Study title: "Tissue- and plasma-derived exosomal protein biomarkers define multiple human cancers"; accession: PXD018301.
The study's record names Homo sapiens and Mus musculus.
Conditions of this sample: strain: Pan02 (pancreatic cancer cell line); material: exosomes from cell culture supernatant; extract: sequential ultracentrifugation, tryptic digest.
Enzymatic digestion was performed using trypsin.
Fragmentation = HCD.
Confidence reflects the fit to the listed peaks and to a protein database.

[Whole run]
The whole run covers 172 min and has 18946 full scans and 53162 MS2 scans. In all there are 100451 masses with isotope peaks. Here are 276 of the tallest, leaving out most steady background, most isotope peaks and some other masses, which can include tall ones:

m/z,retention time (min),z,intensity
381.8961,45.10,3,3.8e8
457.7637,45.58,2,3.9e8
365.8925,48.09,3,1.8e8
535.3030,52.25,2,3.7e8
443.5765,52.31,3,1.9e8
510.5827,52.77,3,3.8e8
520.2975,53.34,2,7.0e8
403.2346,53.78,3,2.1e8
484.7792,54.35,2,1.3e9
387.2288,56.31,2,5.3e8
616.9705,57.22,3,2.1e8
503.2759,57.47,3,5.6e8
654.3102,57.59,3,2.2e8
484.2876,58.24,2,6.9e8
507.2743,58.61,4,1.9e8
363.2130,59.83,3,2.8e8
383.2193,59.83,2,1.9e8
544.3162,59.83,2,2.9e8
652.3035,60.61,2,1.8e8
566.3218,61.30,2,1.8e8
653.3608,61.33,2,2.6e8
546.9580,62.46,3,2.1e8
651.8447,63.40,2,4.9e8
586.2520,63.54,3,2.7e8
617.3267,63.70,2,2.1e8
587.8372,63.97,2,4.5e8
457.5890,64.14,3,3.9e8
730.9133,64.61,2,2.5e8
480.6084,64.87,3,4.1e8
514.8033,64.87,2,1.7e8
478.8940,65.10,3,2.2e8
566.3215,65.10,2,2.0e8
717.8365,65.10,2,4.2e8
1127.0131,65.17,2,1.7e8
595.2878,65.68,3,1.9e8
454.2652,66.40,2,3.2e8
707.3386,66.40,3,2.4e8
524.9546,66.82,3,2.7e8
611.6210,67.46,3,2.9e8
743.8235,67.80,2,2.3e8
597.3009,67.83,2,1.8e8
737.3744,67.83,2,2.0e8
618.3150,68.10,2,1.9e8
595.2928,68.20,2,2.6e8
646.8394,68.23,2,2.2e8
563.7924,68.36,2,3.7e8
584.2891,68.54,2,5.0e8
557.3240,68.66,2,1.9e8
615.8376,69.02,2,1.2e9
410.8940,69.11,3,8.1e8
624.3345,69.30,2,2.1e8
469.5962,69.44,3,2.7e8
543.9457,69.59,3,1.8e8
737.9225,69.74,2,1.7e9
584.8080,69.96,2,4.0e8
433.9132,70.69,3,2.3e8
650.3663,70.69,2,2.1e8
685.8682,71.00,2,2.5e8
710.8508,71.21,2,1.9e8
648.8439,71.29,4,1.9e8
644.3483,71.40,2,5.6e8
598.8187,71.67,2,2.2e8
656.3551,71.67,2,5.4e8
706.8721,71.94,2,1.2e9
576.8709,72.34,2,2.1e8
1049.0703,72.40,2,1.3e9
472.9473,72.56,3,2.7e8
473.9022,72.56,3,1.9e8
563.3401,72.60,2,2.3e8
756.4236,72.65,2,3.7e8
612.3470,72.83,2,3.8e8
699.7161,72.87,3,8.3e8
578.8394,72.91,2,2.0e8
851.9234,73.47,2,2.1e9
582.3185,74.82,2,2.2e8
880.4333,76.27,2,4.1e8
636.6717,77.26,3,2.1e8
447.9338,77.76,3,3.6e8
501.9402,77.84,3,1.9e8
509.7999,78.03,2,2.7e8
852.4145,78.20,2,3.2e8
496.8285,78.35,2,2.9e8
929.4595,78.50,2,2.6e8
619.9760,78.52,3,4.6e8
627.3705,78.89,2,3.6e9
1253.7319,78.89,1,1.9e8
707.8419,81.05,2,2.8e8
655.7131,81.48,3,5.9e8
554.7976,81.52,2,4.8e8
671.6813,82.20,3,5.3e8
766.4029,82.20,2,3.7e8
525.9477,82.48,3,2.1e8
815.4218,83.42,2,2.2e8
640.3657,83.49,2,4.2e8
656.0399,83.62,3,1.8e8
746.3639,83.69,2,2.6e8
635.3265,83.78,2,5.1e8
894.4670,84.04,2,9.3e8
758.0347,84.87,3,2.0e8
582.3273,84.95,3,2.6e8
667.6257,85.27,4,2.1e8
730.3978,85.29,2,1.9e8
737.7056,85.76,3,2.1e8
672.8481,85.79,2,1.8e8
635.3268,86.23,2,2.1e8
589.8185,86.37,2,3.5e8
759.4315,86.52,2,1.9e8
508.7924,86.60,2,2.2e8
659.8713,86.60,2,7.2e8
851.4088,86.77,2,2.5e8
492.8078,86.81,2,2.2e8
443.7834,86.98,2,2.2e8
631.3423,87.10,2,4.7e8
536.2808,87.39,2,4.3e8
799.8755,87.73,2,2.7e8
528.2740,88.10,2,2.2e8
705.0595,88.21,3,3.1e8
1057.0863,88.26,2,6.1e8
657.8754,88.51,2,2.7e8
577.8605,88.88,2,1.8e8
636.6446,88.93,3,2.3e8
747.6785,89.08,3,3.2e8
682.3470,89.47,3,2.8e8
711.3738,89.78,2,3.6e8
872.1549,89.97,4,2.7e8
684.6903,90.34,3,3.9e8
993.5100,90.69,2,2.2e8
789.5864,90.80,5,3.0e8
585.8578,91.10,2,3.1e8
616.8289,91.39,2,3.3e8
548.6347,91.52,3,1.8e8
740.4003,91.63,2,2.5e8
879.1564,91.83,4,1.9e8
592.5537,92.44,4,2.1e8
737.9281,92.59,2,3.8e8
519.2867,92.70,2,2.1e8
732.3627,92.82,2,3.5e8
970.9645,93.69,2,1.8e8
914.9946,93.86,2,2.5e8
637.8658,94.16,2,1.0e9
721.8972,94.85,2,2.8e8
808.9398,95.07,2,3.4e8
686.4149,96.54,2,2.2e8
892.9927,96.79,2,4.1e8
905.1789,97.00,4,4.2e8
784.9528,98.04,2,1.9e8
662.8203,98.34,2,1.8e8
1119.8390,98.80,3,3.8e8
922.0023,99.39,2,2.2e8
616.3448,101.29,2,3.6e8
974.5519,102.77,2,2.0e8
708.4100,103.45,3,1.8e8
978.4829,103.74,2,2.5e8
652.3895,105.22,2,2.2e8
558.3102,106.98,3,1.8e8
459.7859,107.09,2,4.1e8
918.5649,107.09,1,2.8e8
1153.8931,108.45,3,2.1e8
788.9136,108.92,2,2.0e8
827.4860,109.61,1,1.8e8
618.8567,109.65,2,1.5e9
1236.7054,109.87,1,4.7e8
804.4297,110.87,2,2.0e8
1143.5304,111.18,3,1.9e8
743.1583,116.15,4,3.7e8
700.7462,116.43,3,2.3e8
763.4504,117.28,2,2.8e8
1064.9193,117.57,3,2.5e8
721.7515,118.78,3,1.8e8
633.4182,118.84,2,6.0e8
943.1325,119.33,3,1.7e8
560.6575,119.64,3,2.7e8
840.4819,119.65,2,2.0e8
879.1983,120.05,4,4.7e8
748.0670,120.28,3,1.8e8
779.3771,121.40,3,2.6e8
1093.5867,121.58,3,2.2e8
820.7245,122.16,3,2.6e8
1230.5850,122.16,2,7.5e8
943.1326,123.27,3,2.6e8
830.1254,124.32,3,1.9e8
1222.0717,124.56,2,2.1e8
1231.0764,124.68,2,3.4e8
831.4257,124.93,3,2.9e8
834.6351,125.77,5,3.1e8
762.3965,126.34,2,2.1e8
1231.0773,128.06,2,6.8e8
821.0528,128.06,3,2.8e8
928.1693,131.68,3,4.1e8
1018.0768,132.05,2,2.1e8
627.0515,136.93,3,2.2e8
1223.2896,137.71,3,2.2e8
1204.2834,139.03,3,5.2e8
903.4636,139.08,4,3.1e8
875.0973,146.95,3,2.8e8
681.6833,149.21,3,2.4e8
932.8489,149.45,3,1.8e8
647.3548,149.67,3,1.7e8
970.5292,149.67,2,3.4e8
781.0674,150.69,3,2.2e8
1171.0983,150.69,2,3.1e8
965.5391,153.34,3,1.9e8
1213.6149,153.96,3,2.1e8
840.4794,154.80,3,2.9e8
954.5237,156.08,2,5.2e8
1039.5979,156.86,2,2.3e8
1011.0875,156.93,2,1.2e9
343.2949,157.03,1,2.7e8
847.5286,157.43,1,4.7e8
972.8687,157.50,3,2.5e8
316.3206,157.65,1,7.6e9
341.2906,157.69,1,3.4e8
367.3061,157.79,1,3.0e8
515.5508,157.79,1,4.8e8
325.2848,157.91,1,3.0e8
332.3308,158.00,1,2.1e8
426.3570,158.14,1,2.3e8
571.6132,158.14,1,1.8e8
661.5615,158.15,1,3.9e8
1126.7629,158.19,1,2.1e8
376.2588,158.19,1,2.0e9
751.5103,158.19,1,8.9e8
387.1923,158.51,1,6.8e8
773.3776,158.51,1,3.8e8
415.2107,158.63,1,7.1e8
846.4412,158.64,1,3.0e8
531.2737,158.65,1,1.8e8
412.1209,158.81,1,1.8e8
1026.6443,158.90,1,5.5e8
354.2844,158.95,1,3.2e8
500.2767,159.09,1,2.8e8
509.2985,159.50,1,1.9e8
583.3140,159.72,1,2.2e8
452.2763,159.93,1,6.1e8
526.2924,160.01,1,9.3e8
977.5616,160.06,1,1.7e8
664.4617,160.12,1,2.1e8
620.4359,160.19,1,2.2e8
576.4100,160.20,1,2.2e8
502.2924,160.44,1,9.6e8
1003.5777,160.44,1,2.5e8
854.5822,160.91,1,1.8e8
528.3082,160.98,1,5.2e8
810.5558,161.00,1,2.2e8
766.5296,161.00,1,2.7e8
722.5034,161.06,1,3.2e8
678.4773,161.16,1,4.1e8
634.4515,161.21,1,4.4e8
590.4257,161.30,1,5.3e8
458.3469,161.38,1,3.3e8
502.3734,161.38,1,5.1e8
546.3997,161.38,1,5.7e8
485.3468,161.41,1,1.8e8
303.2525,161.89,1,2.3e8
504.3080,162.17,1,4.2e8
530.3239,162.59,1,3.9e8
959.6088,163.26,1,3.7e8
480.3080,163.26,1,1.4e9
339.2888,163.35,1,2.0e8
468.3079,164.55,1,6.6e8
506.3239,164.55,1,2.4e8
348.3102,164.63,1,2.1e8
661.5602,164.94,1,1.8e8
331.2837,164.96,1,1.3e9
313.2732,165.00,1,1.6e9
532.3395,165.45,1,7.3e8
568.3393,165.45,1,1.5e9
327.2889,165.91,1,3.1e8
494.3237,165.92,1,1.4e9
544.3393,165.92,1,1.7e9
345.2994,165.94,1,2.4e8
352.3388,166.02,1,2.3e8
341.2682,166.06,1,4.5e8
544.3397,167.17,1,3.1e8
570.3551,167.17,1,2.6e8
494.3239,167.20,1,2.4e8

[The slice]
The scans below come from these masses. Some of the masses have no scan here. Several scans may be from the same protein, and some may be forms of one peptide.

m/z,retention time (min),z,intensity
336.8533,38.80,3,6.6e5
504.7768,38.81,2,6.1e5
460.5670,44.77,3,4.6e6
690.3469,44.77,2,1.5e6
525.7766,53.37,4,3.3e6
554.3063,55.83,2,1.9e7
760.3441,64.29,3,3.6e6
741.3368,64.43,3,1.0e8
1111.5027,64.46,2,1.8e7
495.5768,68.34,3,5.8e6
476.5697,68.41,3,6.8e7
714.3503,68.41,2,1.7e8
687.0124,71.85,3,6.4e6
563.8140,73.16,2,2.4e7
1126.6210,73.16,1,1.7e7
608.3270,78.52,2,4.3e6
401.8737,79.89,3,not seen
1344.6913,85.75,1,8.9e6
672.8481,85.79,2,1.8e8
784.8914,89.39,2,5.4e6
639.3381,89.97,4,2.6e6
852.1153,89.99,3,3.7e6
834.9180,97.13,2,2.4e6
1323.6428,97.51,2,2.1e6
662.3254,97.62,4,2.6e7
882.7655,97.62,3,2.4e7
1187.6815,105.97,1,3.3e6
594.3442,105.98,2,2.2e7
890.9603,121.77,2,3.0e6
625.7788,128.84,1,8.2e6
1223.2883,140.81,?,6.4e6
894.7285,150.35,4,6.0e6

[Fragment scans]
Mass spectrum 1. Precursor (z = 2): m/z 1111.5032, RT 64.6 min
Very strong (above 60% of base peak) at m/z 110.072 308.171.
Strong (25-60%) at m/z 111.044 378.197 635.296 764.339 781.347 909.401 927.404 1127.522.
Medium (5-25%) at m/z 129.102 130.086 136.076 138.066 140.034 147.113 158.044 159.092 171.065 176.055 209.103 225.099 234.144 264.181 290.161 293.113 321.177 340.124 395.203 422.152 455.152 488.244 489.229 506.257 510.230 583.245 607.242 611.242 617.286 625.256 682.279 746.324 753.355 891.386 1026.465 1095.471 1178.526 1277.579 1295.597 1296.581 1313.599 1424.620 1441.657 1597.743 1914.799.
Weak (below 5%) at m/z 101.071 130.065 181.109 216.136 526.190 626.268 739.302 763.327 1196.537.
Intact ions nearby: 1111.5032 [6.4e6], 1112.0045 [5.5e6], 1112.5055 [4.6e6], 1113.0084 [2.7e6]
Candidate peptides: {"VAHSDDGVQWTVYEEQGSSK": "near certain, 99%"}
Source protein: Lactadherin (Mfge8, P21956)
Annotation:
* 147.11 = y1
* 234.14 = y2
* 321.18 = y3
* 378.20 = y4
* 506.26 = y5
* 635.30 = y6
* 764.34 = y7
* 927.40 = y8
* 1026.47 = y9
* 1127.52 = y10
* 1313.60 = y11
* 1441.66 = y12
* 1597.74 = y14
* 308.17 = b3
* 395.20 = b4
* 510.23 = b5
* 625.26 = b6
* 682.28 = b7
* 781.35 = b8
* 909.40 = b9
* 1095.47 = b10
* 1196.54 = b11
* 1295.60 = b12
* 129.10 = y1-H2O
* 130.09 = y1-NH3
* 216.14 = y2-H2O
* 488.24 = y5-H2O
* 489.23 = y5-NH3
* 617.29 = y6-H2O
* 746.32 = y7-H2O
* 1296.58 = y11-NH3
* 1424.62 = y12-NH3
* 290.16 = b3-H2O
* 607.24 = b6-H2O
* 763.33 = b8-H2O
* 891.39 = b9-H2O
* 1178.53 = b11-H2O
* 1277.58 = b12-H2O
* 753.36 = a8
* 181.11 = int AH-CO
* 209.10 = int AH
* 225.10 = int HS
* 293.11 = int YE
* 340.12 = int HSD
* 422.15 = int YEE
* 455.15 = int HSDD
* 101.07 = immonium Q
* 110.07 = immonium H
* 136.08 = immonium Y
* 159.09 = immonium W

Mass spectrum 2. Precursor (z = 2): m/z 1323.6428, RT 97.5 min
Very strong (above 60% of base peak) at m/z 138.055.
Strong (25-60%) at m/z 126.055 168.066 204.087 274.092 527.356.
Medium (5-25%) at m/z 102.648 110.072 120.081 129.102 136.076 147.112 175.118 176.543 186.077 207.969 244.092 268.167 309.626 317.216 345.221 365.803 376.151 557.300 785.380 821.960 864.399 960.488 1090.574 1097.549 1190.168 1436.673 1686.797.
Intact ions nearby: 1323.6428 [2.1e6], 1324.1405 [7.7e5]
Candidate peptides: {"GC[Carbamidomethyl]TLRFELLGC[Carbamidomethyl]ELHGC[Carbamidomethyl]SEPLGLK": "very likely, 90%"}
Source protein: Lactadherin (Mfge8, P21956)
Annotation:
* 147.11 = y1
* 317.22 = y3
* 527.36 = y5
* 960.49 = y9
* 1097.55 = y10
* 864.40 = b7
* 1090.57 = b9
* 1436.67 = b12
* 1686.80 = b14
* 129.10 = y1-H2O
* 268.17 = int PLG
* 110.07 = immonium H
* 120.08 = immonium F

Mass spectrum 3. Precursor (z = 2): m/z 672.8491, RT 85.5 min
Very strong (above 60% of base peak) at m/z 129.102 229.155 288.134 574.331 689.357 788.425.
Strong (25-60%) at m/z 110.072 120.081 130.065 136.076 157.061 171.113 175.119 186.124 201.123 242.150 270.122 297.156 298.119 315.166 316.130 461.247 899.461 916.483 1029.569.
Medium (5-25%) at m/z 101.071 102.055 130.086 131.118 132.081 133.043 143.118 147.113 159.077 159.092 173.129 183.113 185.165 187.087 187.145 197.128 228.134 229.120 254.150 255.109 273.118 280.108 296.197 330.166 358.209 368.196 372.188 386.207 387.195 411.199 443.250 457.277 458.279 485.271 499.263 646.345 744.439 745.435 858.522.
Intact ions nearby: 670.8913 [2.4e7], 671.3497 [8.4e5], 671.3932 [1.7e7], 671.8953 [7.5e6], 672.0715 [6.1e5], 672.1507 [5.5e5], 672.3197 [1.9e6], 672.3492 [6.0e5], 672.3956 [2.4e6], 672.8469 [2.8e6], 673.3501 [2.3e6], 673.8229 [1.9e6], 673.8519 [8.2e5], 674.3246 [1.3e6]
Candidate peptides: {"EWLQVDLGTQR": "near certain, 99%"}
Source protein: Lactadherin (Mfge8, P21956)
Annotation:
* 175.12 = y1
* 461.25 = y4
* 574.33 = y5
* 689.36 = y6
* 788.43 = y7
* 916.48 = y8
* 1029.57 = y9
* 316.13 = b2
* 387.20 = y3-NH3
* 899.46 = y8-NH3
* 298.12 = b2-H2O
* 411.20 = b3-H2O
* 102.06 = a1
* 288.13 = a2
* 101.07 = immonium Q
* 159.09 = immonium W

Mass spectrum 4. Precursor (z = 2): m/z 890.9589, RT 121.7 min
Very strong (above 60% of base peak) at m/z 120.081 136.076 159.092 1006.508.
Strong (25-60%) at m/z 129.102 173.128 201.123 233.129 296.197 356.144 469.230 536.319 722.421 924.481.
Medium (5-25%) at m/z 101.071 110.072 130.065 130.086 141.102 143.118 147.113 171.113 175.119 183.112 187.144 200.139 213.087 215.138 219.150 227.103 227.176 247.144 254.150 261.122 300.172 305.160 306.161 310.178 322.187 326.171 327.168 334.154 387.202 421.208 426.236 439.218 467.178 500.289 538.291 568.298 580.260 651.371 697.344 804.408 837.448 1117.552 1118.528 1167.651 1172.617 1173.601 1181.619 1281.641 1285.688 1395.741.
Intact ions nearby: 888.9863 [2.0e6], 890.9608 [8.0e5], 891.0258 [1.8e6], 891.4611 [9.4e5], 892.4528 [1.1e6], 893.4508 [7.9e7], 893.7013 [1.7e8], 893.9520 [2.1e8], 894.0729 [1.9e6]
Candidate peptides: {"ISLWFQPEELVEYK": "near certain, 99%"}
Source protein: Nucleoside diphosphate kinase A (Nme1, P15532)
Annotation:
* 147.11 = y1
* 310.18 = y2
* 439.22 = y3
* 538.29 = y4
* 651.37 = y5
* 1006.51 = y8
* 1281.64 = y10
* 201.12 = b2
* 500.29 = b4
* 129.10 = y1-H2O
* 130.09 = y1-NH3
* 421.21 = y3-H2O
* 1117.55 = y9-NH3
* 183.11 = b2-H2O
* 296.20 = b3-H2O
* 173.13 = a2
* 227.10 = int PE
* 300.17 = int LW
* 306.16 = int WF-CO
* 334.15 = int WF
* 356.14 = int PEE
* 387.20 = int SLW
* 469.23 = int PEEL
* 568.30 = int PEELV
* 697.34 = int PEELVE
* 101.07 = immonium Q
* 120.08 = immonium F
* 136.08 = immonium Y
* 159.09 = immonium W

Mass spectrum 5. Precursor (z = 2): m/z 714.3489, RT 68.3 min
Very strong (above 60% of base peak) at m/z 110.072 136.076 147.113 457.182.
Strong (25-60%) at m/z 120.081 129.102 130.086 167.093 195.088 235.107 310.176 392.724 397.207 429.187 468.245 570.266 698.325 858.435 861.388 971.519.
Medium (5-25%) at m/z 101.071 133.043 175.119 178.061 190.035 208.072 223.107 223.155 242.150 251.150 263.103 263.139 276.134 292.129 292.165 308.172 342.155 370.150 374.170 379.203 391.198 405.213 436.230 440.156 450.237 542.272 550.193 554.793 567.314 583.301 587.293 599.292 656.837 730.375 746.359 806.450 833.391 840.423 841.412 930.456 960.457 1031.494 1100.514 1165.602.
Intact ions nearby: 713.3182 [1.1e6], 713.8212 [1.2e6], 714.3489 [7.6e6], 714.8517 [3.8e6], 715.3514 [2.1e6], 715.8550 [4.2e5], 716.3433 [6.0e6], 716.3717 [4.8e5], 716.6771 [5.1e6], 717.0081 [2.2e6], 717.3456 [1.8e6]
Candidate peptides: {"DFGHIQYVASYK": "near certain, 99%"}
Source protein: Lactadherin (Mfge8, P21956)
Annotation:
* 147.11 = y1
* 310.18 = y2
* 397.21 = y3
* 468.25 = y4
* 567.31 = y5
* 730.38 = y6
* 858.44 = y7
* 971.52 = y8
* 554.79 = y9 2+
* 1165.60 = y10
* 583.30 = y10 2+
* 656.84 = y11 2+
* 263.10 = b2
* 457.18 = b4
* 570.27 = b5
* 698.33 = b6
* 861.39 = b7
* 960.46 = b8
* 1031.49 = b9
* 129.10 = y1-H2O
* 130.09 = y1-NH3
* 292.17 = y2-H2O
* 450.24 = y4-H2O
* 840.42 = y7-H2O
* 841.41 = y7-NH3
* 1100.51 = b10-H2O
* 235.11 = a2
* 292.13 = a3
* 429.19 = a4
* 542.27 = a5
* 833.39 = a7
* 167.09 = int GH-CO
* 195.09 = int GH
* 223.16 = int HI-CO
* 242.15 = int IQ
* 251.15 = int HI
* 263.14 = int YV
* 308.17 = int GHI
* 342.16 = int FGH
* 391.20 = int QYV
* 405.21 = int IQY
* 436.23 = int GHIQ
* 101.07 = immonium Q
* 110.07 = immonium H
* 120.08 = immonium F
* 136.08 = immonium Y

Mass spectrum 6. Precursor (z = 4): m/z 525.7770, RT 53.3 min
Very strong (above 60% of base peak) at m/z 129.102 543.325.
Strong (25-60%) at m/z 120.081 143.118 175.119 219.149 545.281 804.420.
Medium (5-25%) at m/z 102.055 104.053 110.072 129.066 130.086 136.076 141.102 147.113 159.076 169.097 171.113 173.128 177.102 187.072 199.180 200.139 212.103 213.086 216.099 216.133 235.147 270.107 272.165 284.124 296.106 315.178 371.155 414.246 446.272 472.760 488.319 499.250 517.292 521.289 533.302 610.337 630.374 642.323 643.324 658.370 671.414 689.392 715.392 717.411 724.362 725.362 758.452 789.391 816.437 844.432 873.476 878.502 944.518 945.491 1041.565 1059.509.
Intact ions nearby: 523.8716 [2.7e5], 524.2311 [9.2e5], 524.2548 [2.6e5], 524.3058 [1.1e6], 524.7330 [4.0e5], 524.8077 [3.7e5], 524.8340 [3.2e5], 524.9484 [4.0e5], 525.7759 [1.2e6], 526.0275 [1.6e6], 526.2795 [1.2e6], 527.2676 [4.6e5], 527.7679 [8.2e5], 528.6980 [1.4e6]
Candidate peptides: {"TGRVMLGETNPADSKPGTIR": "near certain, 99%"}
Source protein: Nucleoside diphosphate kinase A (Nme1, P15532) (or a close relative)
Annotation:
* 175.12 = y1
* 446.27 = y4
* 543.33 = y5
* 272.17 = y5 2+
* 671.41 = y6
* 758.45 = y7
* 873.48 = y8
* 944.52 = y9
* 472.76 = y9 2+
* 1041.57 = y10
* 521.29 = y10 2+
* 159.08 = b2
* 315.18 = b3
* 414.25 = b4
* 545.28 = b5
* 658.37 = b6
* 715.39 = b7
* 844.43 = b8
* 945.49 = b9
* 517.29 = a5
* 630.37 = a6
* 816.44 = a8
* 284.12 = int PAD
* 371.16 = int PADS
* 499.25 = int PADSK
* 102.06 = immonium E
* 104.05 = immonium M

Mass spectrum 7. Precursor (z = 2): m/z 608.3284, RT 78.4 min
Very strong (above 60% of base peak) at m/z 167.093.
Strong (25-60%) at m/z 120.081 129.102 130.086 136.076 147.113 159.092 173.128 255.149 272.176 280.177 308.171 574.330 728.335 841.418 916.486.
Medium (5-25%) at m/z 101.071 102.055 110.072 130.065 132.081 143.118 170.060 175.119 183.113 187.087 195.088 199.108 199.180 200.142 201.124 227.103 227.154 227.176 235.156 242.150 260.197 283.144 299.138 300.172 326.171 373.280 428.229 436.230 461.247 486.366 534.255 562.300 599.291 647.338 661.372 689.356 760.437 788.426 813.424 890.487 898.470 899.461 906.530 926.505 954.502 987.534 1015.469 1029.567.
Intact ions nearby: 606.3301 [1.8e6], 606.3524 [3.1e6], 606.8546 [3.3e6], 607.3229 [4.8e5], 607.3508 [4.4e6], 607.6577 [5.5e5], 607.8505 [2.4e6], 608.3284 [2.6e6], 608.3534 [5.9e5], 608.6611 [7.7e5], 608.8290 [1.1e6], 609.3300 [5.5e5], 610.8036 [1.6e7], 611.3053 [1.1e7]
Against scan 3, the neutral mass is about 129.04 Da lighter. Recurring here: scan 3's y1, y4, y5, y6, y7, y8 and y9.
Candidate peptides: {"WLQVDLGTQR": "near certain, 99%"}
Source protein: Lactadherin (Mfge8, P21956)
Annotation:
* 175.12 = y1
* 461.25 = y4
* 574.33 = y5
* 689.36 = y6
* 788.43 = y7
* 916.49 = y8
* 1029.57 = y9
* 300.17 = b2
* 428.23 = b3
* 898.47 = y8-H2O
* 899.46 = y8-NH3
* 272.18 = a2
* 101.07 = immonium Q
* 159.09 = immonium W

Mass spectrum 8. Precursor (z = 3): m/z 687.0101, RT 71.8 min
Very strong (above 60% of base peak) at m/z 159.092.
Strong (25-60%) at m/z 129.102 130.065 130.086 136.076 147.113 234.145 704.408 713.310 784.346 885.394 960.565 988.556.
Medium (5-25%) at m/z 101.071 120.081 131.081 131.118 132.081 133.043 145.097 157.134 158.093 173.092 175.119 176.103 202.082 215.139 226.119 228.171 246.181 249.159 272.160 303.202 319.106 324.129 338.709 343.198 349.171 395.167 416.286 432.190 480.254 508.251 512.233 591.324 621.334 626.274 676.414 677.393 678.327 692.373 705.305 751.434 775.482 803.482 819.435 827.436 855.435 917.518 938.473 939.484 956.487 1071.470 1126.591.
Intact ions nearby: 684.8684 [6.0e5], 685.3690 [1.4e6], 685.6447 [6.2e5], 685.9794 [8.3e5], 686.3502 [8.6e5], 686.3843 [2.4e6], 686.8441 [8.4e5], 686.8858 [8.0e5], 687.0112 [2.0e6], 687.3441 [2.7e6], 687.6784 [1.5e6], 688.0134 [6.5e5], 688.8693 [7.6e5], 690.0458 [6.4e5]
Candidate peptides: {"LYRTGIVNAWTASNYDSK": "near certain, 99%"}
Source protein: Lactadherin (Mfge8, P21956)
Annotation:
* 147.11 = y1
* 234.15 = y2
* 349.17 = y3
* 512.23 = y4
* 626.27 = y5
* 713.31 = y6
* 784.35 = y7
* 885.39 = y8
* 1071.47 = y9
* 591.32 = b5
* 704.41 = b6
* 803.48 = b7
* 917.52 = b8
* 988.56 = b9
* 129.10 = y1-H2O
* 130.09 = y1-NH3
* 249.16 = a2
* 676.41 = a6
* 775.48 = a7
* 960.57 = a9
* 145.10 = int TA-CO
* 173.09 = int TA
* 202.08 = int SN
* 272.16 = int TGI
* 136.08 = immonium Y
* 159.09 = immonium W

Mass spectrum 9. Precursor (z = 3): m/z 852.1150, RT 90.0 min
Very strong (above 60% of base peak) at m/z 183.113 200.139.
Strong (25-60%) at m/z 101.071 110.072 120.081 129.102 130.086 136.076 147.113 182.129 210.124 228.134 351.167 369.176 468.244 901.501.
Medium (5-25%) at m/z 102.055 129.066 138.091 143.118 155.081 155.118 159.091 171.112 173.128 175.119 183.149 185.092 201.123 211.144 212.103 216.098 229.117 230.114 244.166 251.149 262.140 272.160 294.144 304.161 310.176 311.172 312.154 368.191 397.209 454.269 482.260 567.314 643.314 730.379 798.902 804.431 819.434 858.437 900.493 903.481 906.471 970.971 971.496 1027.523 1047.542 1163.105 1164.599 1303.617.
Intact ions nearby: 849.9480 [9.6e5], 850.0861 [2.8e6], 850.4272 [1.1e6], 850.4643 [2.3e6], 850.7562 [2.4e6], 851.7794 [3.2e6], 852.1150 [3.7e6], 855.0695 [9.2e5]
Candidate peptides: {"QVTGIITQGARDFGHIQYVASYK with an M+2 precursor": "very likely, 90%"}
Source protein: Lactadherin (Mfge8, P21956)
Annotation:
* 147.11 = y1
* 310.18 = y2
* 397.21 = y3
* 468.24 = y4
* 567.31 = y5
* 730.38 = y6
* 858.44 = y7
* 970.97 = y17 2+
* 1027.52 = y18 2+
* 1163.11 = y21 2+
* 228.13 = b2
* 129.10 = y1-H2O
* 130.09 = y1-NH3
* 210.12 = b2-H2O
* 311.17 = b3-H2O
* 312.15 = b3-NH3
* 368.19 = b4-H2O
* 369.18 = b4-NH3
* 482.26 = b5-NH3
* 903.48 = b17-NH3 2+
* 101.07 = a1
* 200.14 = a2
* 129.07 = int GA
* 143.12 = int GI-CO
* 171.11 = int GI
* 173.13 = int VT-CO
* 183.11 = int VT-H2O
* 201.12 = int VT
* 212.10 = int TQ-H2O
* 230.11 = int TQ
* 251.15 = int HI
* 272.16 = int TGI
* 110.07 = immonium H
* 120.08 = immonium F
* 136.08 = immonium Y

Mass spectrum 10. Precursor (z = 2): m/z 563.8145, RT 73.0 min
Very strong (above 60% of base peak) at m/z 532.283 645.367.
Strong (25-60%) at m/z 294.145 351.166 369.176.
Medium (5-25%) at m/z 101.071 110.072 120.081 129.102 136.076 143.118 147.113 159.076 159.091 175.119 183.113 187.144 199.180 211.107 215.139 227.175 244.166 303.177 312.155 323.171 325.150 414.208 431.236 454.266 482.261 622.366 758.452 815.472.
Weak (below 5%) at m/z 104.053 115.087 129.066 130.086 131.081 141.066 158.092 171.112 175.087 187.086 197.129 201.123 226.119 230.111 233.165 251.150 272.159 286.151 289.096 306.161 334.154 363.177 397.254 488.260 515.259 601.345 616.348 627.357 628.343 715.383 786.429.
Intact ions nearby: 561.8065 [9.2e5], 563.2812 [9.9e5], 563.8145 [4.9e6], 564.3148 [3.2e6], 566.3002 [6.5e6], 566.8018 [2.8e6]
Candidate peptides: {"[Gln->pyro-Glu]-QVTGIITQGAR": "near certain, 99%"}
Source protein: Lactadherin (Mfge8, P21956)
Annotation:
* 175.12 = y1
* 303.18 = y3
* 431.24 = y4
* 532.28 = y5
* 645.37 = y6
* 758.45 = y7
* 815.47 = y8
* 211.11 = b2
* 312.16 = b3
* 369.18 = b4
* 482.26 = b5
* 158.09 = y1-NH3
* 286.15 = y3-NH3
* 414.21 = y4-NH3
* 515.26 = y5-NH3
* 627.36 = y6-H2O
* 628.34 = y6-NH3
* 294.15 = b3-H2O
* 351.17 = b4-H2O
* 183.11 = a2
* 454.27 = a5
* 129.07 = int GA
* 131.08 = int TG-CO
* 141.07 = int TG-H2O
* 143.12 = int GI-CO
* 159.08 = int TG
* 171.11 = int GI
* 187.14 = int IT-CO
* 197.13 = int IT-H2O
* 199.18 = int II-CO
* 201.12 = int VT
* 215.14 = int IT
* 227.18 = int II
* 230.11 = int TQ
* 272.16 = int TGI
* 101.07 = immonium Q

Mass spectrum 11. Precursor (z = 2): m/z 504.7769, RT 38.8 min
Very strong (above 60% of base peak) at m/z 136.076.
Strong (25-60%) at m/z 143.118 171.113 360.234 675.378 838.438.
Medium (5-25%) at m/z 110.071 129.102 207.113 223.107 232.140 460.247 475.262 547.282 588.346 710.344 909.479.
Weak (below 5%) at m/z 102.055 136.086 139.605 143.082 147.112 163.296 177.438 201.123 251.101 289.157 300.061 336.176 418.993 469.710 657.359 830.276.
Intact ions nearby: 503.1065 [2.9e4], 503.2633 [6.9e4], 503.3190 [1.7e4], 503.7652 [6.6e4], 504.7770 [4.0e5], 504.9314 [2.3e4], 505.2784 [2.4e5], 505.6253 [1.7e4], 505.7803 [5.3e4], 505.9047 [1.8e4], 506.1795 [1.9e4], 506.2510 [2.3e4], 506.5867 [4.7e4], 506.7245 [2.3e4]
Candidate peptides: {"VAYSLDGRK": "near certain, 99%"}
Source protein: Lactadherin (Mfge8, P21956)
Annotation:
* 147.11 = y1
* 360.23 = y3
* 475.26 = y4
* 588.35 = y5
* 675.38 = y6
* 838.44 = y7
* 909.48 = y8
* 171.11 = b2
* 129.10 = y1-H2O
* 143.12 = a2
* 201.12 = int SL
* 223.11 = int YS-CO
* 251.10 = int YS
* 136.08 = immonium Y

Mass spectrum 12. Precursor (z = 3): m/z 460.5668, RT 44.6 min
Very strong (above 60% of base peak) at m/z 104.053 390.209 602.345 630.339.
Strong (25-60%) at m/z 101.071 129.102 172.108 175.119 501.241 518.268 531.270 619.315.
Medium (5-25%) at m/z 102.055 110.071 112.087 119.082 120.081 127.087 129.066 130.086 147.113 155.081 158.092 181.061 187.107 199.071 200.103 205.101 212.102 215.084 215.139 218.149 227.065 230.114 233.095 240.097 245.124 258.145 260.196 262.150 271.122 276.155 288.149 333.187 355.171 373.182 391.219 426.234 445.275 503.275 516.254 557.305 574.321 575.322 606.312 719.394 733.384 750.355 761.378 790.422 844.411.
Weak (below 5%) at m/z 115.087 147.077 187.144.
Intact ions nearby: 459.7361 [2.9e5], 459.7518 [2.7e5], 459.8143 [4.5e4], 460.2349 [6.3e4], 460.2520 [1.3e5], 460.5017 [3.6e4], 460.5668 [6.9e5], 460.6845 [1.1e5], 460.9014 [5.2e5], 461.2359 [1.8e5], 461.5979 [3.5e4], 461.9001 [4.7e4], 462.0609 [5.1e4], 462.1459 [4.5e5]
Candidate peptides: {"MRVSGVMTQGASR": "near certain, 99%"}
Source protein: Lactadherin (Mfge8, P21956)
Annotation:
* 175.12 = y1
* 262.15 = y2
* 333.19 = y3
* 390.21 = y4
* 518.27 = y5
* 619.32 = y6
* 750.36 = y7
* 288.15 = b2
* 531.27 = b5
* 630.34 = b6
* 761.38 = b7
* 158.09 = y1-NH3
* 245.12 = y2-NH3
* 373.18 = y4-NH3
* 501.24 = y5-NH3
* 271.12 = b2-NH3
* 844.41 = b8-H2O
* 503.28 = a5
* 602.35 = a6
* 733.38 = a7
* 129.07 = int GA
* 187.11 = int VS
* 205.10 = int MT-CO
* 212.10 = int TQ-H2O
* 215.08 = int MT-H2O
* 230.11 = int TQ
* 233.10 = int MT
* 101.07 = immonium Q
* 104.05 = immonium M
* 112.09 = immonium R-NH3

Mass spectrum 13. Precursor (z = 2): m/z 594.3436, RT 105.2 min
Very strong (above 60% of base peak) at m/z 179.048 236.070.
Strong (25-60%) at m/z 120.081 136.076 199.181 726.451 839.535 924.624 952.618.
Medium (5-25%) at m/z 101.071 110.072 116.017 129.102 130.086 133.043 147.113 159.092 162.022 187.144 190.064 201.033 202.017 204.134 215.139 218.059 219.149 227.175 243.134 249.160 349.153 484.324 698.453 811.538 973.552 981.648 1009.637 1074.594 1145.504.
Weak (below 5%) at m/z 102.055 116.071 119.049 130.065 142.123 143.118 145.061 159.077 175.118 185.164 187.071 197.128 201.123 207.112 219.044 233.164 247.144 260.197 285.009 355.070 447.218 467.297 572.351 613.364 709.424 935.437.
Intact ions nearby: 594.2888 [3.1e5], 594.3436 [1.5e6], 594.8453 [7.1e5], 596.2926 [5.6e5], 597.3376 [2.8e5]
Candidate peptides: {"ITLRLELLGC[Carbamidomethyl]": "near certain, 99%"}
Source protein: Lactadherin (Mfge8, P21956)
Annotation:
* 179.05 = y1
* 236.07 = y2
* 349.15 = y3
* 973.55 = y8
* 1074.59 = y9
* 215.14 = b2
* 484.32 = b4
* 726.45 = b6
* 839.54 = b7
* 952.62 = b8
* 1009.64 = b9
* 218.06 = y2-H2O
* 197.13 = b2-H2O
* 467.30 = b4-NH3
* 709.42 = b6-NH3
* 187.14 = a2
* 698.45 = a6
* 811.54 = a7
* 924.62 = a8
* 981.65 = a9
* 199.18 = int LL-CO
* 227.18 = int LL
* 243.13 = int LE
* 102.06 = immonium E
* 133.04 = immonium C(cam)

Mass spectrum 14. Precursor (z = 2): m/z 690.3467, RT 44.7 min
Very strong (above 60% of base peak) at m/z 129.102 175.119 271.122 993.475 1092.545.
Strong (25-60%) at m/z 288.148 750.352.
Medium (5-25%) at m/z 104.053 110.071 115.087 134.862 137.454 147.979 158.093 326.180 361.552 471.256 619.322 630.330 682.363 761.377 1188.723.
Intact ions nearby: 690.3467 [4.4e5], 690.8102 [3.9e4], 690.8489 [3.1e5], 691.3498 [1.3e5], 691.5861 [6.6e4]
Same neutral mass as scan 12, at another charge and at about the same time. Recurring here: scan 12's b2, b6, b7, y1 and y7.
Candidate peptides: {"MRVSGVMTQGASR": "very likely, 90%"}
Source protein: Lactadherin (Mfge8, P21956)
Annotation:
* 175.12 = y1
* 750.35 = y7
* 993.48 = y10
* 1092.55 = y11
* 288.15 = b2
* 630.33 = b6
* 761.38 = b7
* 158.09 = y1-NH3
* 271.12 = b2-NH3
* 104.05 = immonium M

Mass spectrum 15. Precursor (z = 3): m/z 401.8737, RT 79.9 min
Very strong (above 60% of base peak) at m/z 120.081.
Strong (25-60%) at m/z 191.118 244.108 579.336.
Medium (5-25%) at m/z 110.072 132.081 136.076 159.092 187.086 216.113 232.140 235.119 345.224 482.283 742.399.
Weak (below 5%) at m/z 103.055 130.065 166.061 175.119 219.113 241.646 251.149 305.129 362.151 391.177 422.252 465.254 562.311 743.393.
Candidate peptides: {"AFGWYPHLGR": "near certain, 99%"}
Source protein: Lactadherin (Mfge8, P21956)
Annotation:
* 175.12 = y1
* 232.14 = y2
* 345.22 = y3
* 482.28 = y4
* 241.65 = y4 2+
* 579.34 = y5
* 742.40 = y6
* 219.11 = b2
* 465.25 = y4-NH3
* 562.31 = y5-NH3
* 191.12 = a2
* 216.11 = int GW-CO
* 235.12 = int PH
* 244.11 = int GW
* 251.15 = int HL
* 391.18 = int FGW
* 110.07 = immonium H
* 120.08 = immonium F
* 136.08 = immonium Y
* 159.09 = immonium W

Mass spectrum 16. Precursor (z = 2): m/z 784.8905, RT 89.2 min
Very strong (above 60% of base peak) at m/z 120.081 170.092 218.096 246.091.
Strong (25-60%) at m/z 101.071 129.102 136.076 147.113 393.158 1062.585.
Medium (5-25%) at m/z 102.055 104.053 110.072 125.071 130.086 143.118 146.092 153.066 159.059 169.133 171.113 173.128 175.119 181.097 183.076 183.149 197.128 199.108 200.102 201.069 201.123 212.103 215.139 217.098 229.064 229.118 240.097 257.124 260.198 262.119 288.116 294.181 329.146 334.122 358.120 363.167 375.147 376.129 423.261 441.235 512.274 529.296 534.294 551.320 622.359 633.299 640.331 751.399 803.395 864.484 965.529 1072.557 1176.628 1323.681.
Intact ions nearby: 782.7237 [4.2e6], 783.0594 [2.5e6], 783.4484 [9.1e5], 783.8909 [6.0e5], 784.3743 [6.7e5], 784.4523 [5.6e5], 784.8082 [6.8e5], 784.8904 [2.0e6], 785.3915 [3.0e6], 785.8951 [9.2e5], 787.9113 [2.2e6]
Candidate peptides: {"NMFNPTLEAQYIK": "near certain, 99%"}
Source protein: Lactadherin (Mfge8, P21956)
Annotation:
* 147.11 = y1
* 260.20 = y2
* 423.26 = y3
* 551.32 = y4
* 622.36 = y5
* 751.40 = y6
* 864.48 = y7
* 965.53 = y8
* 1062.59 = y9
* 1176.63 = y10
* 246.09 = b2
* 393.16 = b3
* 129.10 = y1-H2O
* 130.09 = y1-NH3
* 534.29 = y4-NH3
* 229.06 = b2-NH3
* 375.15 = b3-H2O
* 218.10 = a2
* 171.11 = int PT-CO
* 181.10 = int PT-H2O
* 197.13 = int TL-H2O
* 199.11 = int PT
* 200.10 = int AQ
* 212.10 = int NP
* 215.14 = int TL
* 262.12 = int FN
* 329.15 = int EAQ
* 363.17 = int AQY
* 441.24 = int PTLE
* 512.27 = int PTLEA
* 640.33 = int PTLEAQ
* 101.07 = immonium Q
* 102.06 = immonium E
* 104.05 = immonium M
* 120.08 = immonium F
* 136.08 = immonium Y

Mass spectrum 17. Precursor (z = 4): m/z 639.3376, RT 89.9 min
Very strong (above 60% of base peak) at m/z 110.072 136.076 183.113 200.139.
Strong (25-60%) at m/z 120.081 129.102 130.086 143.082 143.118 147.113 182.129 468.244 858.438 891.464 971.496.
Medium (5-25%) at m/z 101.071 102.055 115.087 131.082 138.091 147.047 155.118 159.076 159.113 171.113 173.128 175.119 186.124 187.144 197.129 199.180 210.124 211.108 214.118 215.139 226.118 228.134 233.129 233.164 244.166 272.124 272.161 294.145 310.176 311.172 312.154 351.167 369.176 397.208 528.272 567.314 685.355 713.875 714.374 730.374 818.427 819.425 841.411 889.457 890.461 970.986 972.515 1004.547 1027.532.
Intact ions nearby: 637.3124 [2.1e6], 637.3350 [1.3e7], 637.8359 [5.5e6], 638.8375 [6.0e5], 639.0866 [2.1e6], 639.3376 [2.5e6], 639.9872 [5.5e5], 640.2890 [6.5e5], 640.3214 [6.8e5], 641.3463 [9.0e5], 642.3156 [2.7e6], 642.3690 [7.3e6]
Candidate peptides: {"QVTGIITQGARDFGHIQYVASYK with an M+2 precursor": "very likely, 90%"}
Source protein: Lactadherin (Mfge8, P21956)
Annotation:
* 147.11 = y1
* 310.18 = y2
* 397.21 = y3
* 468.24 = y4
* 567.31 = y5
* 730.37 = y6
* 858.44 = y7
* 970.99 = y17 2+
* 1027.53 = y18 2+
* 685.36 = y18 3+
* 228.13 = b2
* 129.10 = y1-H2O
* 130.09 = y1-NH3
* 841.41 = y7-NH3
* 210.12 = b2-H2O
* 211.11 = b2-NH3
* 311.17 = b3-H2O
* 312.15 = b3-NH3
* 369.18 = b4-NH3
* 713.88 = b14-H2O 2+
* 714.37 = b14-NH3 2+
* 101.07 = a1
* 200.14 = a2
* 131.08 = int TG-CO
* 143.12 = int GI-CO
* 159.08 = int TG
* 171.11 = int GI
* 187.14 = int IT-CO
* 197.13 = int IT-H2O
* 215.14 = int IT
* 272.16 = int TGI
* 110.07 = immonium H
* 120.08 = immonium F
* 136.08 = immonium Y

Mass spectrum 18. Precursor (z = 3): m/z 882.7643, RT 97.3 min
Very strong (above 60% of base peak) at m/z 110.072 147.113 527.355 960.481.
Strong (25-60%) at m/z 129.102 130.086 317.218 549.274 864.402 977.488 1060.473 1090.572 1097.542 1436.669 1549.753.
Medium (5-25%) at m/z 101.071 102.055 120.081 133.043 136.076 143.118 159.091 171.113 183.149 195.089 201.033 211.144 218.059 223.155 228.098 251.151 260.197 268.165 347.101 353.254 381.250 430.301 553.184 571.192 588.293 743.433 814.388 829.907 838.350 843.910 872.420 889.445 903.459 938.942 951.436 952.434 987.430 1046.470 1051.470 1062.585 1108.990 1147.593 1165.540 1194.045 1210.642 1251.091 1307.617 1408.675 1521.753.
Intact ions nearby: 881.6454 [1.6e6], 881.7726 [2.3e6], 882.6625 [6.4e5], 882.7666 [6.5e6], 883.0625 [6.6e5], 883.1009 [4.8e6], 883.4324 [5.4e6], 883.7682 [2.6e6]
Same neutral mass as scan 2, at another charge and at about the same time. Shared peaks include scan 2's b7, b9, b12, y1, y3, y5, y9 and y10.
Candidate peptides: {"GC[Carbamidomethyl]TLRFELLGC[Carbamidomethyl]ELHGC[Carbamidomethyl]SEPLGLK": "near certain, 99%"}
Source protein: Lactadherin (Mfge8, P21956)
Annotation:
* 147.11 = y1
* 260.20 = y2
* 317.22 = y3
* 430.30 = y4
* 527.36 = y5
* 743.43 = y7
* 903.46 = y8
* 960.48 = y9
* 1097.54 = y10
* 549.27 = y10 2+
* 218.06 = b2
* 588.29 = b5
* 864.40 = b7
* 977.49 = b8
* 1090.57 = b9
* 1147.59 = b10
* 1307.62 = b11
* 1436.67 = b12
* 1549.75 = b13
* 843.91 = b14 2+
* 872.42 = b15 2+
* 952.43 = b16 2+
* 1060.47 = b18 2+
* 1108.99 = b19 2+
* 1165.54 = b20 2+
* 1194.05 = b21 2+
* 129.10 = y1-H2O
* 130.09 = y1-NH3
* 987.43 = b17-NH3 2+
* 1051.47 = b18-H2O 2+
* 1408.68 = a12
* 1521.75 = a13
* 143.12 = int LG-CO
* 171.11 = int LG
* 183.15 = int PL-CO
* 195.09 = int HG
* 211.14 = int PL
* 223.16 = int LH-CO
* 251.15 = int LH
* 268.17 = int PLG
* 347.10 = int GC[Carbamidomethyl]E
* 381.25 = int PLGL
* 102.06 = immonium E
* 110.07 = immonium H
* 120.08 = immonium F
* 133.04 = immonium C(cam)

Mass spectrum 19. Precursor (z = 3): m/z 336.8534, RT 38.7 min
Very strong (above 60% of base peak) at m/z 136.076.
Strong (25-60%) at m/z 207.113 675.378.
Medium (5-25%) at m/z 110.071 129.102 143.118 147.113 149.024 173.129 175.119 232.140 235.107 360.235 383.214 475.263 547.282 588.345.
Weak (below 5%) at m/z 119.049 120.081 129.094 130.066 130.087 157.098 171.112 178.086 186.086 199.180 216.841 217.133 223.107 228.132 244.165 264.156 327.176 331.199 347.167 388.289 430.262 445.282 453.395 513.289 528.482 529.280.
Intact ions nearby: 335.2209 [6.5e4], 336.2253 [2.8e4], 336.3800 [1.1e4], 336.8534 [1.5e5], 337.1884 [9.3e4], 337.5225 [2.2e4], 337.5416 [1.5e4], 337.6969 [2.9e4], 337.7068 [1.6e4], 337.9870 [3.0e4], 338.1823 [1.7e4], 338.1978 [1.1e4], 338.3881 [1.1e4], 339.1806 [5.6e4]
Same neutral mass as scan 11, at another charge and at about the same time. The peaks in common include scan 11's b2, y1, y3, y4, y5 and y6.
Candidate peptides: {"VAYSLDGRK": "near certain, 99%"}
Source protein: Lactadherin (Mfge8, P21956)
Annotation:
* 147.11 = y1
* 360.24 = y3
* 475.26 = y4
* 588.35 = y5
* 675.38 = y6
* 171.11 = b2
* 129.10 = y1-H2O
* 130.09 = y1-NH3
* 143.12 = a2
* 207.11 = int AY-CO
* 235.11 = int AY
* 136.08 = immonium Y

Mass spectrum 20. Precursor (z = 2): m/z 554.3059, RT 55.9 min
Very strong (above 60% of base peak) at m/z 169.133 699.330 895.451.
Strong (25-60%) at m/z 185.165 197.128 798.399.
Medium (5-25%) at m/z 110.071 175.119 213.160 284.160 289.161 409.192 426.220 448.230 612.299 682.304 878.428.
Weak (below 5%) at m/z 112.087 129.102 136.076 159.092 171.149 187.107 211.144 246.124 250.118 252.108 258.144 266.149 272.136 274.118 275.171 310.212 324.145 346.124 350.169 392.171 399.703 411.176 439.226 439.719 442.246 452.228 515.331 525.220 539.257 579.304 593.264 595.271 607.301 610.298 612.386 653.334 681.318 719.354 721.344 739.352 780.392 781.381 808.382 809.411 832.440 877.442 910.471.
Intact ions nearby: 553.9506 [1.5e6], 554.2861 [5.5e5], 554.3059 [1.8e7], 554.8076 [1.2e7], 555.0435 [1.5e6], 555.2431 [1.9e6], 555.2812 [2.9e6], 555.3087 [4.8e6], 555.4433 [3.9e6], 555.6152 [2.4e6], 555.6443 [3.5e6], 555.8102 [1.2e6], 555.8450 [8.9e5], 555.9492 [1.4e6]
Candidate peptides: {"VLPVSWHNR": "near certain, 99%"}
Source protein: Lactadherin (Mfge8, P21956)
Annotation:
* 175.12 = y1
* 289.16 = y2
* 426.22 = y3
* 612.30 = y4
* 699.33 = y5
* 350.17 = y5 2+
* 798.40 = y6
* 399.70 = y6 2+
* 895.45 = y7
* 448.23 = y7 2+
* 213.16 = b2
* 310.21 = b3
* 272.14 = y2-NH3
* 409.19 = y3-NH3
* 595.27 = y4-NH3
* 681.32 = y5-H2O
* 682.30 = y5-NH3
* 780.39 = y6-H2O
* 877.44 = y7-H2O
* 878.43 = y7-NH3
* 439.23 = y7-H2O 2+
* 439.72 = y7-NH3 2+
* 185.17 = a2
* 169.13 = int PV-CO
* 187.11 = int VS
* 197.13 = int PV
* 211.14 = int LP
* 246.12 = int SW-CO
* 252.11 = int HN
* 266.15 = int PVS-H2O
* 274.12 = int SW
* 284.16 = int PVS
* 324.15 = int WH
* 411.18 = int SWH
* 525.22 = int SWHN
* 607.30 = int PVSWH
* 721.34 = int PVSWHN
* 110.07 = immonium H
* 112.09 = immonium R-NH3
* 159.09 = immonium W

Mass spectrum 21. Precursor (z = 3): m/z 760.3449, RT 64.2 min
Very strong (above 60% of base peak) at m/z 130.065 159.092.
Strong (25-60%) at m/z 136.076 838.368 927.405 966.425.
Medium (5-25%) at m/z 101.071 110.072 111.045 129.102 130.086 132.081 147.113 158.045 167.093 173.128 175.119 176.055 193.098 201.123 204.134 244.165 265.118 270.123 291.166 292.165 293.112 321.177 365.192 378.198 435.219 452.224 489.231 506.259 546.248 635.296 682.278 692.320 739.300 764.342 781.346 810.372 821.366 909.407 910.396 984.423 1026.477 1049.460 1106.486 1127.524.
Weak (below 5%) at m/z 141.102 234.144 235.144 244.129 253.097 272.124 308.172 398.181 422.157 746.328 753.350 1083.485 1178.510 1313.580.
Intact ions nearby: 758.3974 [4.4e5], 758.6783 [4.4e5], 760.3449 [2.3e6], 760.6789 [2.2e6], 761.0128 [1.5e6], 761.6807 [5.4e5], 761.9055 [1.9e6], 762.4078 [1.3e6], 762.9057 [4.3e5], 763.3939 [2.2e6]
Candidate peptides: {"[Carbamidomethyl]-VAHSDDGVQWTVYEEQGSSK": "toss-up, 50%", "VAH[Carbamidomethyl]SDDGVQWTVYEEQGSSK": "long shot, 20%", "other": "long shot, 30%"}
The fragments leave the site open.
Source protein: Lactadherin (Mfge8, P21956), if the peptide is right
Annotation, taking the likeliest candidate:
* 147.11 = y1
* 234.14 = y2
* 321.18 = y3
* 378.20 = y4
* 506.26 = y5
* 635.30 = y6
* 764.34 = y7
* 927.41 = y8
* 1026.48 = y9
* 1127.52 = y10
* 365.19 = b3
* 452.22 = b4
* 682.28 = b6
* 739.30 = b7
* 838.37 = b8
* 966.43 = b9
* 130.09 = y1-NH3
* 489.23 = y5-NH3
* 746.33 = y7-H2O
* 129.10 = a1
* 810.37 = a8
* 173.13 = int TV-CO
* 201.12 = int TV
* 265.12 = int YE-CO
* 272.12 = int DGV
* 293.11 = int YE
* 422.16 = int YEE
* 101.07 = immonium Q
* 110.07 = immonium H
* 136.08 = immonium Y
* 159.09 = immonium W

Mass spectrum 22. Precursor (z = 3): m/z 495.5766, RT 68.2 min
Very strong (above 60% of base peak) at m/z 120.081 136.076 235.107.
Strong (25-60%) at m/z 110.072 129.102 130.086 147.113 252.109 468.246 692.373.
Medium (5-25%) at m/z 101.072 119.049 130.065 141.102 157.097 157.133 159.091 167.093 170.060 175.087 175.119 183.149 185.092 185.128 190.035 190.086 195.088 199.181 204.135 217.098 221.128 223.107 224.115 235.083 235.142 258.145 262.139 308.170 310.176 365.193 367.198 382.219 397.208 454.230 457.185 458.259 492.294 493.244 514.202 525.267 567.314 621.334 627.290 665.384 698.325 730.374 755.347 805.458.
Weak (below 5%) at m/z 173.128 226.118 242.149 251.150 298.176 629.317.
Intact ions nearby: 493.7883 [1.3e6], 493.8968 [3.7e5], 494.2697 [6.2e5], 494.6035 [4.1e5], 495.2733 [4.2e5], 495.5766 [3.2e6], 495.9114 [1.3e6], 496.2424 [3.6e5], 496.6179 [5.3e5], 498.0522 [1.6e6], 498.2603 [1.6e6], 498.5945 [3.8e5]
Candidate peptides: {"[Carbamidomethyl]-DFGHIQYVASYK": "toss-up, 40%", "DFGH[Carbamidomethyl]IQYVASYK": "long shot, 25%", "D[Carbamidomethyl]FGHIQYVASYK": "long shot, 10%", "other": "long shot, 25%"}
The fragments leave the site open.
Source protein: Lactadherin (Mfge8, P21956), if the peptide is right
Annotation, taking the likeliest candidate:
* 147.11 = y1
* 310.18 = y2
* 397.21 = y3
* 468.25 = y4
* 567.31 = y5
* 730.37 = y6
* 514.20 = b4
* 627.29 = b5
* 755.35 = b6
* 129.10 = y1-H2O
* 130.09 = y1-NH3
* 258.15 = int VAS
* 308.17 = int GHI
* 101.07 = immonium Q
* 110.07 = immonium H
* 120.08 = immonium F
* 136.08 = immonium Y

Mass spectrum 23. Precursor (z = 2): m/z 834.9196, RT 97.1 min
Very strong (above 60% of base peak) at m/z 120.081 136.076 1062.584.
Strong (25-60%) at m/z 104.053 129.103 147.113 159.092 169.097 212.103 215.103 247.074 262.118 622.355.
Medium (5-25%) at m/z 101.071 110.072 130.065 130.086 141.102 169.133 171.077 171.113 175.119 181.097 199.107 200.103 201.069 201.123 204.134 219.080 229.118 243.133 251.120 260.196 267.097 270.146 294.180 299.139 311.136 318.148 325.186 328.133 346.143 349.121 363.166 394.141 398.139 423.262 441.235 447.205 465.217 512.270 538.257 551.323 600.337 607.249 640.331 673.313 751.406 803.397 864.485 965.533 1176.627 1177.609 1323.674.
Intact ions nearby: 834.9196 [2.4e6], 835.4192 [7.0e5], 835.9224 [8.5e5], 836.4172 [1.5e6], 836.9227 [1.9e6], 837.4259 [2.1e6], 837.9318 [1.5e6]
Compared with scan 16, the neutral mass is about 100.06 Da heavier. Shared peaks include that scan's y3, y4, y5, y6, y7, y8, y9 and y10. Moved by the same mass: that scan's b2 to 346.14 (b3 here).
Candidate peptides: {"VN[Deamidated]MFNPTLEAQYIK": "near certain, 98%"}
Source protein: Lactadherin (Mfge8, P21956)
Annotation:
* 147.11 = y1
* 260.20 = y2
* 423.26 = y3
* 551.32 = y4
* 622.36 = y5
* 751.41 = y6
* 864.49 = y7
* 965.53 = y8
* 1062.58 = y9
* 1176.63 = y10
* 215.10 = b2
* 346.14 = b3
* 607.25 = b5
* 129.10 = y1-H2O
* 130.09 = y1-NH3
* 328.13 = b3-H2O
* 318.15 = a3
* 171.11 = int PT-CO
* 181.10 = int PT-H2O
* 199.11 = int PT
* 200.10 = int AQ
* 212.10 = int NP
* 219.08 = int N[Deamidated]M-CO
* 243.13 = int LE
* 247.07 = int N[Deamidated]M
* 262.12 = int FN
* 363.17 = int AQY
* 394.14 = int N[Deamidated]MF
* 441.24 = int PTLE
* 512.27 = int PTLEA
* 640.33 = int PTLEAQ
* 101.07 = immonium Q
* 104.05 = immonium M
* 120.08 = immonium F
* 136.08 = immonium Y

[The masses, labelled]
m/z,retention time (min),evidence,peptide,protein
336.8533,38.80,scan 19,VAYSLDGRK,Mfge8
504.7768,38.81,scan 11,VAYSLDGRK,Mfge8
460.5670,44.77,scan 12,MRVSGVMTQGASR,Mfge8
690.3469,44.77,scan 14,MRVSGVMTQGASR,Mfge8
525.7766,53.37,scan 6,TGRVMLGETNPADSKPGTIR,Nme1 (or a close relative)
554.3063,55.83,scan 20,VLPVSWHNR,Mfge8
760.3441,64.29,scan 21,[Carbamidomethyl]-VAHSDDGVQWTVYEEQGSSK (only a guess),"Mfge8, if the peptide is right"
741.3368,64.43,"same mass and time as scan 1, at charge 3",VAHSDDGVQWTVYEEQGSSK,Mfge8
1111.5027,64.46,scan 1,VAHSDDGVQWTVYEEQGSSK,Mfge8
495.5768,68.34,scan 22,[Carbamidomethyl]-DFGHIQYVASYK (only a guess),"Mfge8, if the peptide is right"
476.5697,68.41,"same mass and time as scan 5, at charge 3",DFGHIQYVASYK,Mfge8
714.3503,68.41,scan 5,DFGHIQYVASYK,Mfge8
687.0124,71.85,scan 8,LYRTGIVNAWTASNYDSK,Mfge8
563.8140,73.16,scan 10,[Gln->pyro-Glu]-QVTGIITQGAR,Mfge8
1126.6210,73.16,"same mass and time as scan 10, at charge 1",[Gln->pyro-Glu]-QVTGIITQGAR,Mfge8
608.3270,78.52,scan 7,WLQVDLGTQR,Mfge8
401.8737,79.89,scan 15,AFGWYPHLGR,Mfge8
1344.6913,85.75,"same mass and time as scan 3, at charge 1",EWLQVDLGTQR,Mfge8
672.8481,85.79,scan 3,EWLQVDLGTQR,Mfge8
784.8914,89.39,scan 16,NMFNPTLEAQYIK,Mfge8
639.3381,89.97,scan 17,QVTGIITQGARDFGHIQYVASYK with an M+2 precursor,Mfge8
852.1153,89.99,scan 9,QVTGIITQGARDFGHIQYVASYK with an M+2 precursor,Mfge8
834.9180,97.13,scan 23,VN[Deamidated]MFNPTLEAQYIK,Mfge8
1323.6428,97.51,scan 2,GC[Carbamidomethyl]TLRFELLGC[Carbamidomethyl]ELHGC[Carbamidomethyl]SEPLGLK,Mfge8
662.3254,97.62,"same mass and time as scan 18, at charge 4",GC[Carbamidomethyl]TLRFELLGC[Carbamidomethyl]ELHGC[Carbamidomethyl]SEPLGLK,Mfge8
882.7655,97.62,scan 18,GC[Carbamidomethyl]TLRFELLGC[Carbamidomethyl]ELHGC[Carbamidomethyl]SEPLGLK,Mfge8
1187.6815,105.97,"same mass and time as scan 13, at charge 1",ITLRLELLGC[Carbamidomethyl],Mfge8
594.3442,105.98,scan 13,ITLRLELLGC[Carbamidomethyl],Mfge8
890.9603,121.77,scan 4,ISLWFQPEELVEYK,Nme1
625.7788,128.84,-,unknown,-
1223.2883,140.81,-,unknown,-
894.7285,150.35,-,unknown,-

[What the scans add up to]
- Scans 1, 2, 3, 5, 7, 8, 9, 10, 11, 12, 13, 14, 15, 16, 17, 18, 19, 20 and 23: 15 peptides of Lactadherin (Mfge8, P21956). These scans cover residues 186-203, 214-226, 238-246, 271-284, 293-315, 337-346, 365-418 and 445-463 of its 463 residues. Scans 21 and 22 may belong here too.
- Scans 4 and 6: 2 peptides of Nucleoside diphosphate kinase A (Nme1, P15532). These scans cover residues 86-105 and 130-143 of its 152 residues. 1 of the peptides could also come from a close relative.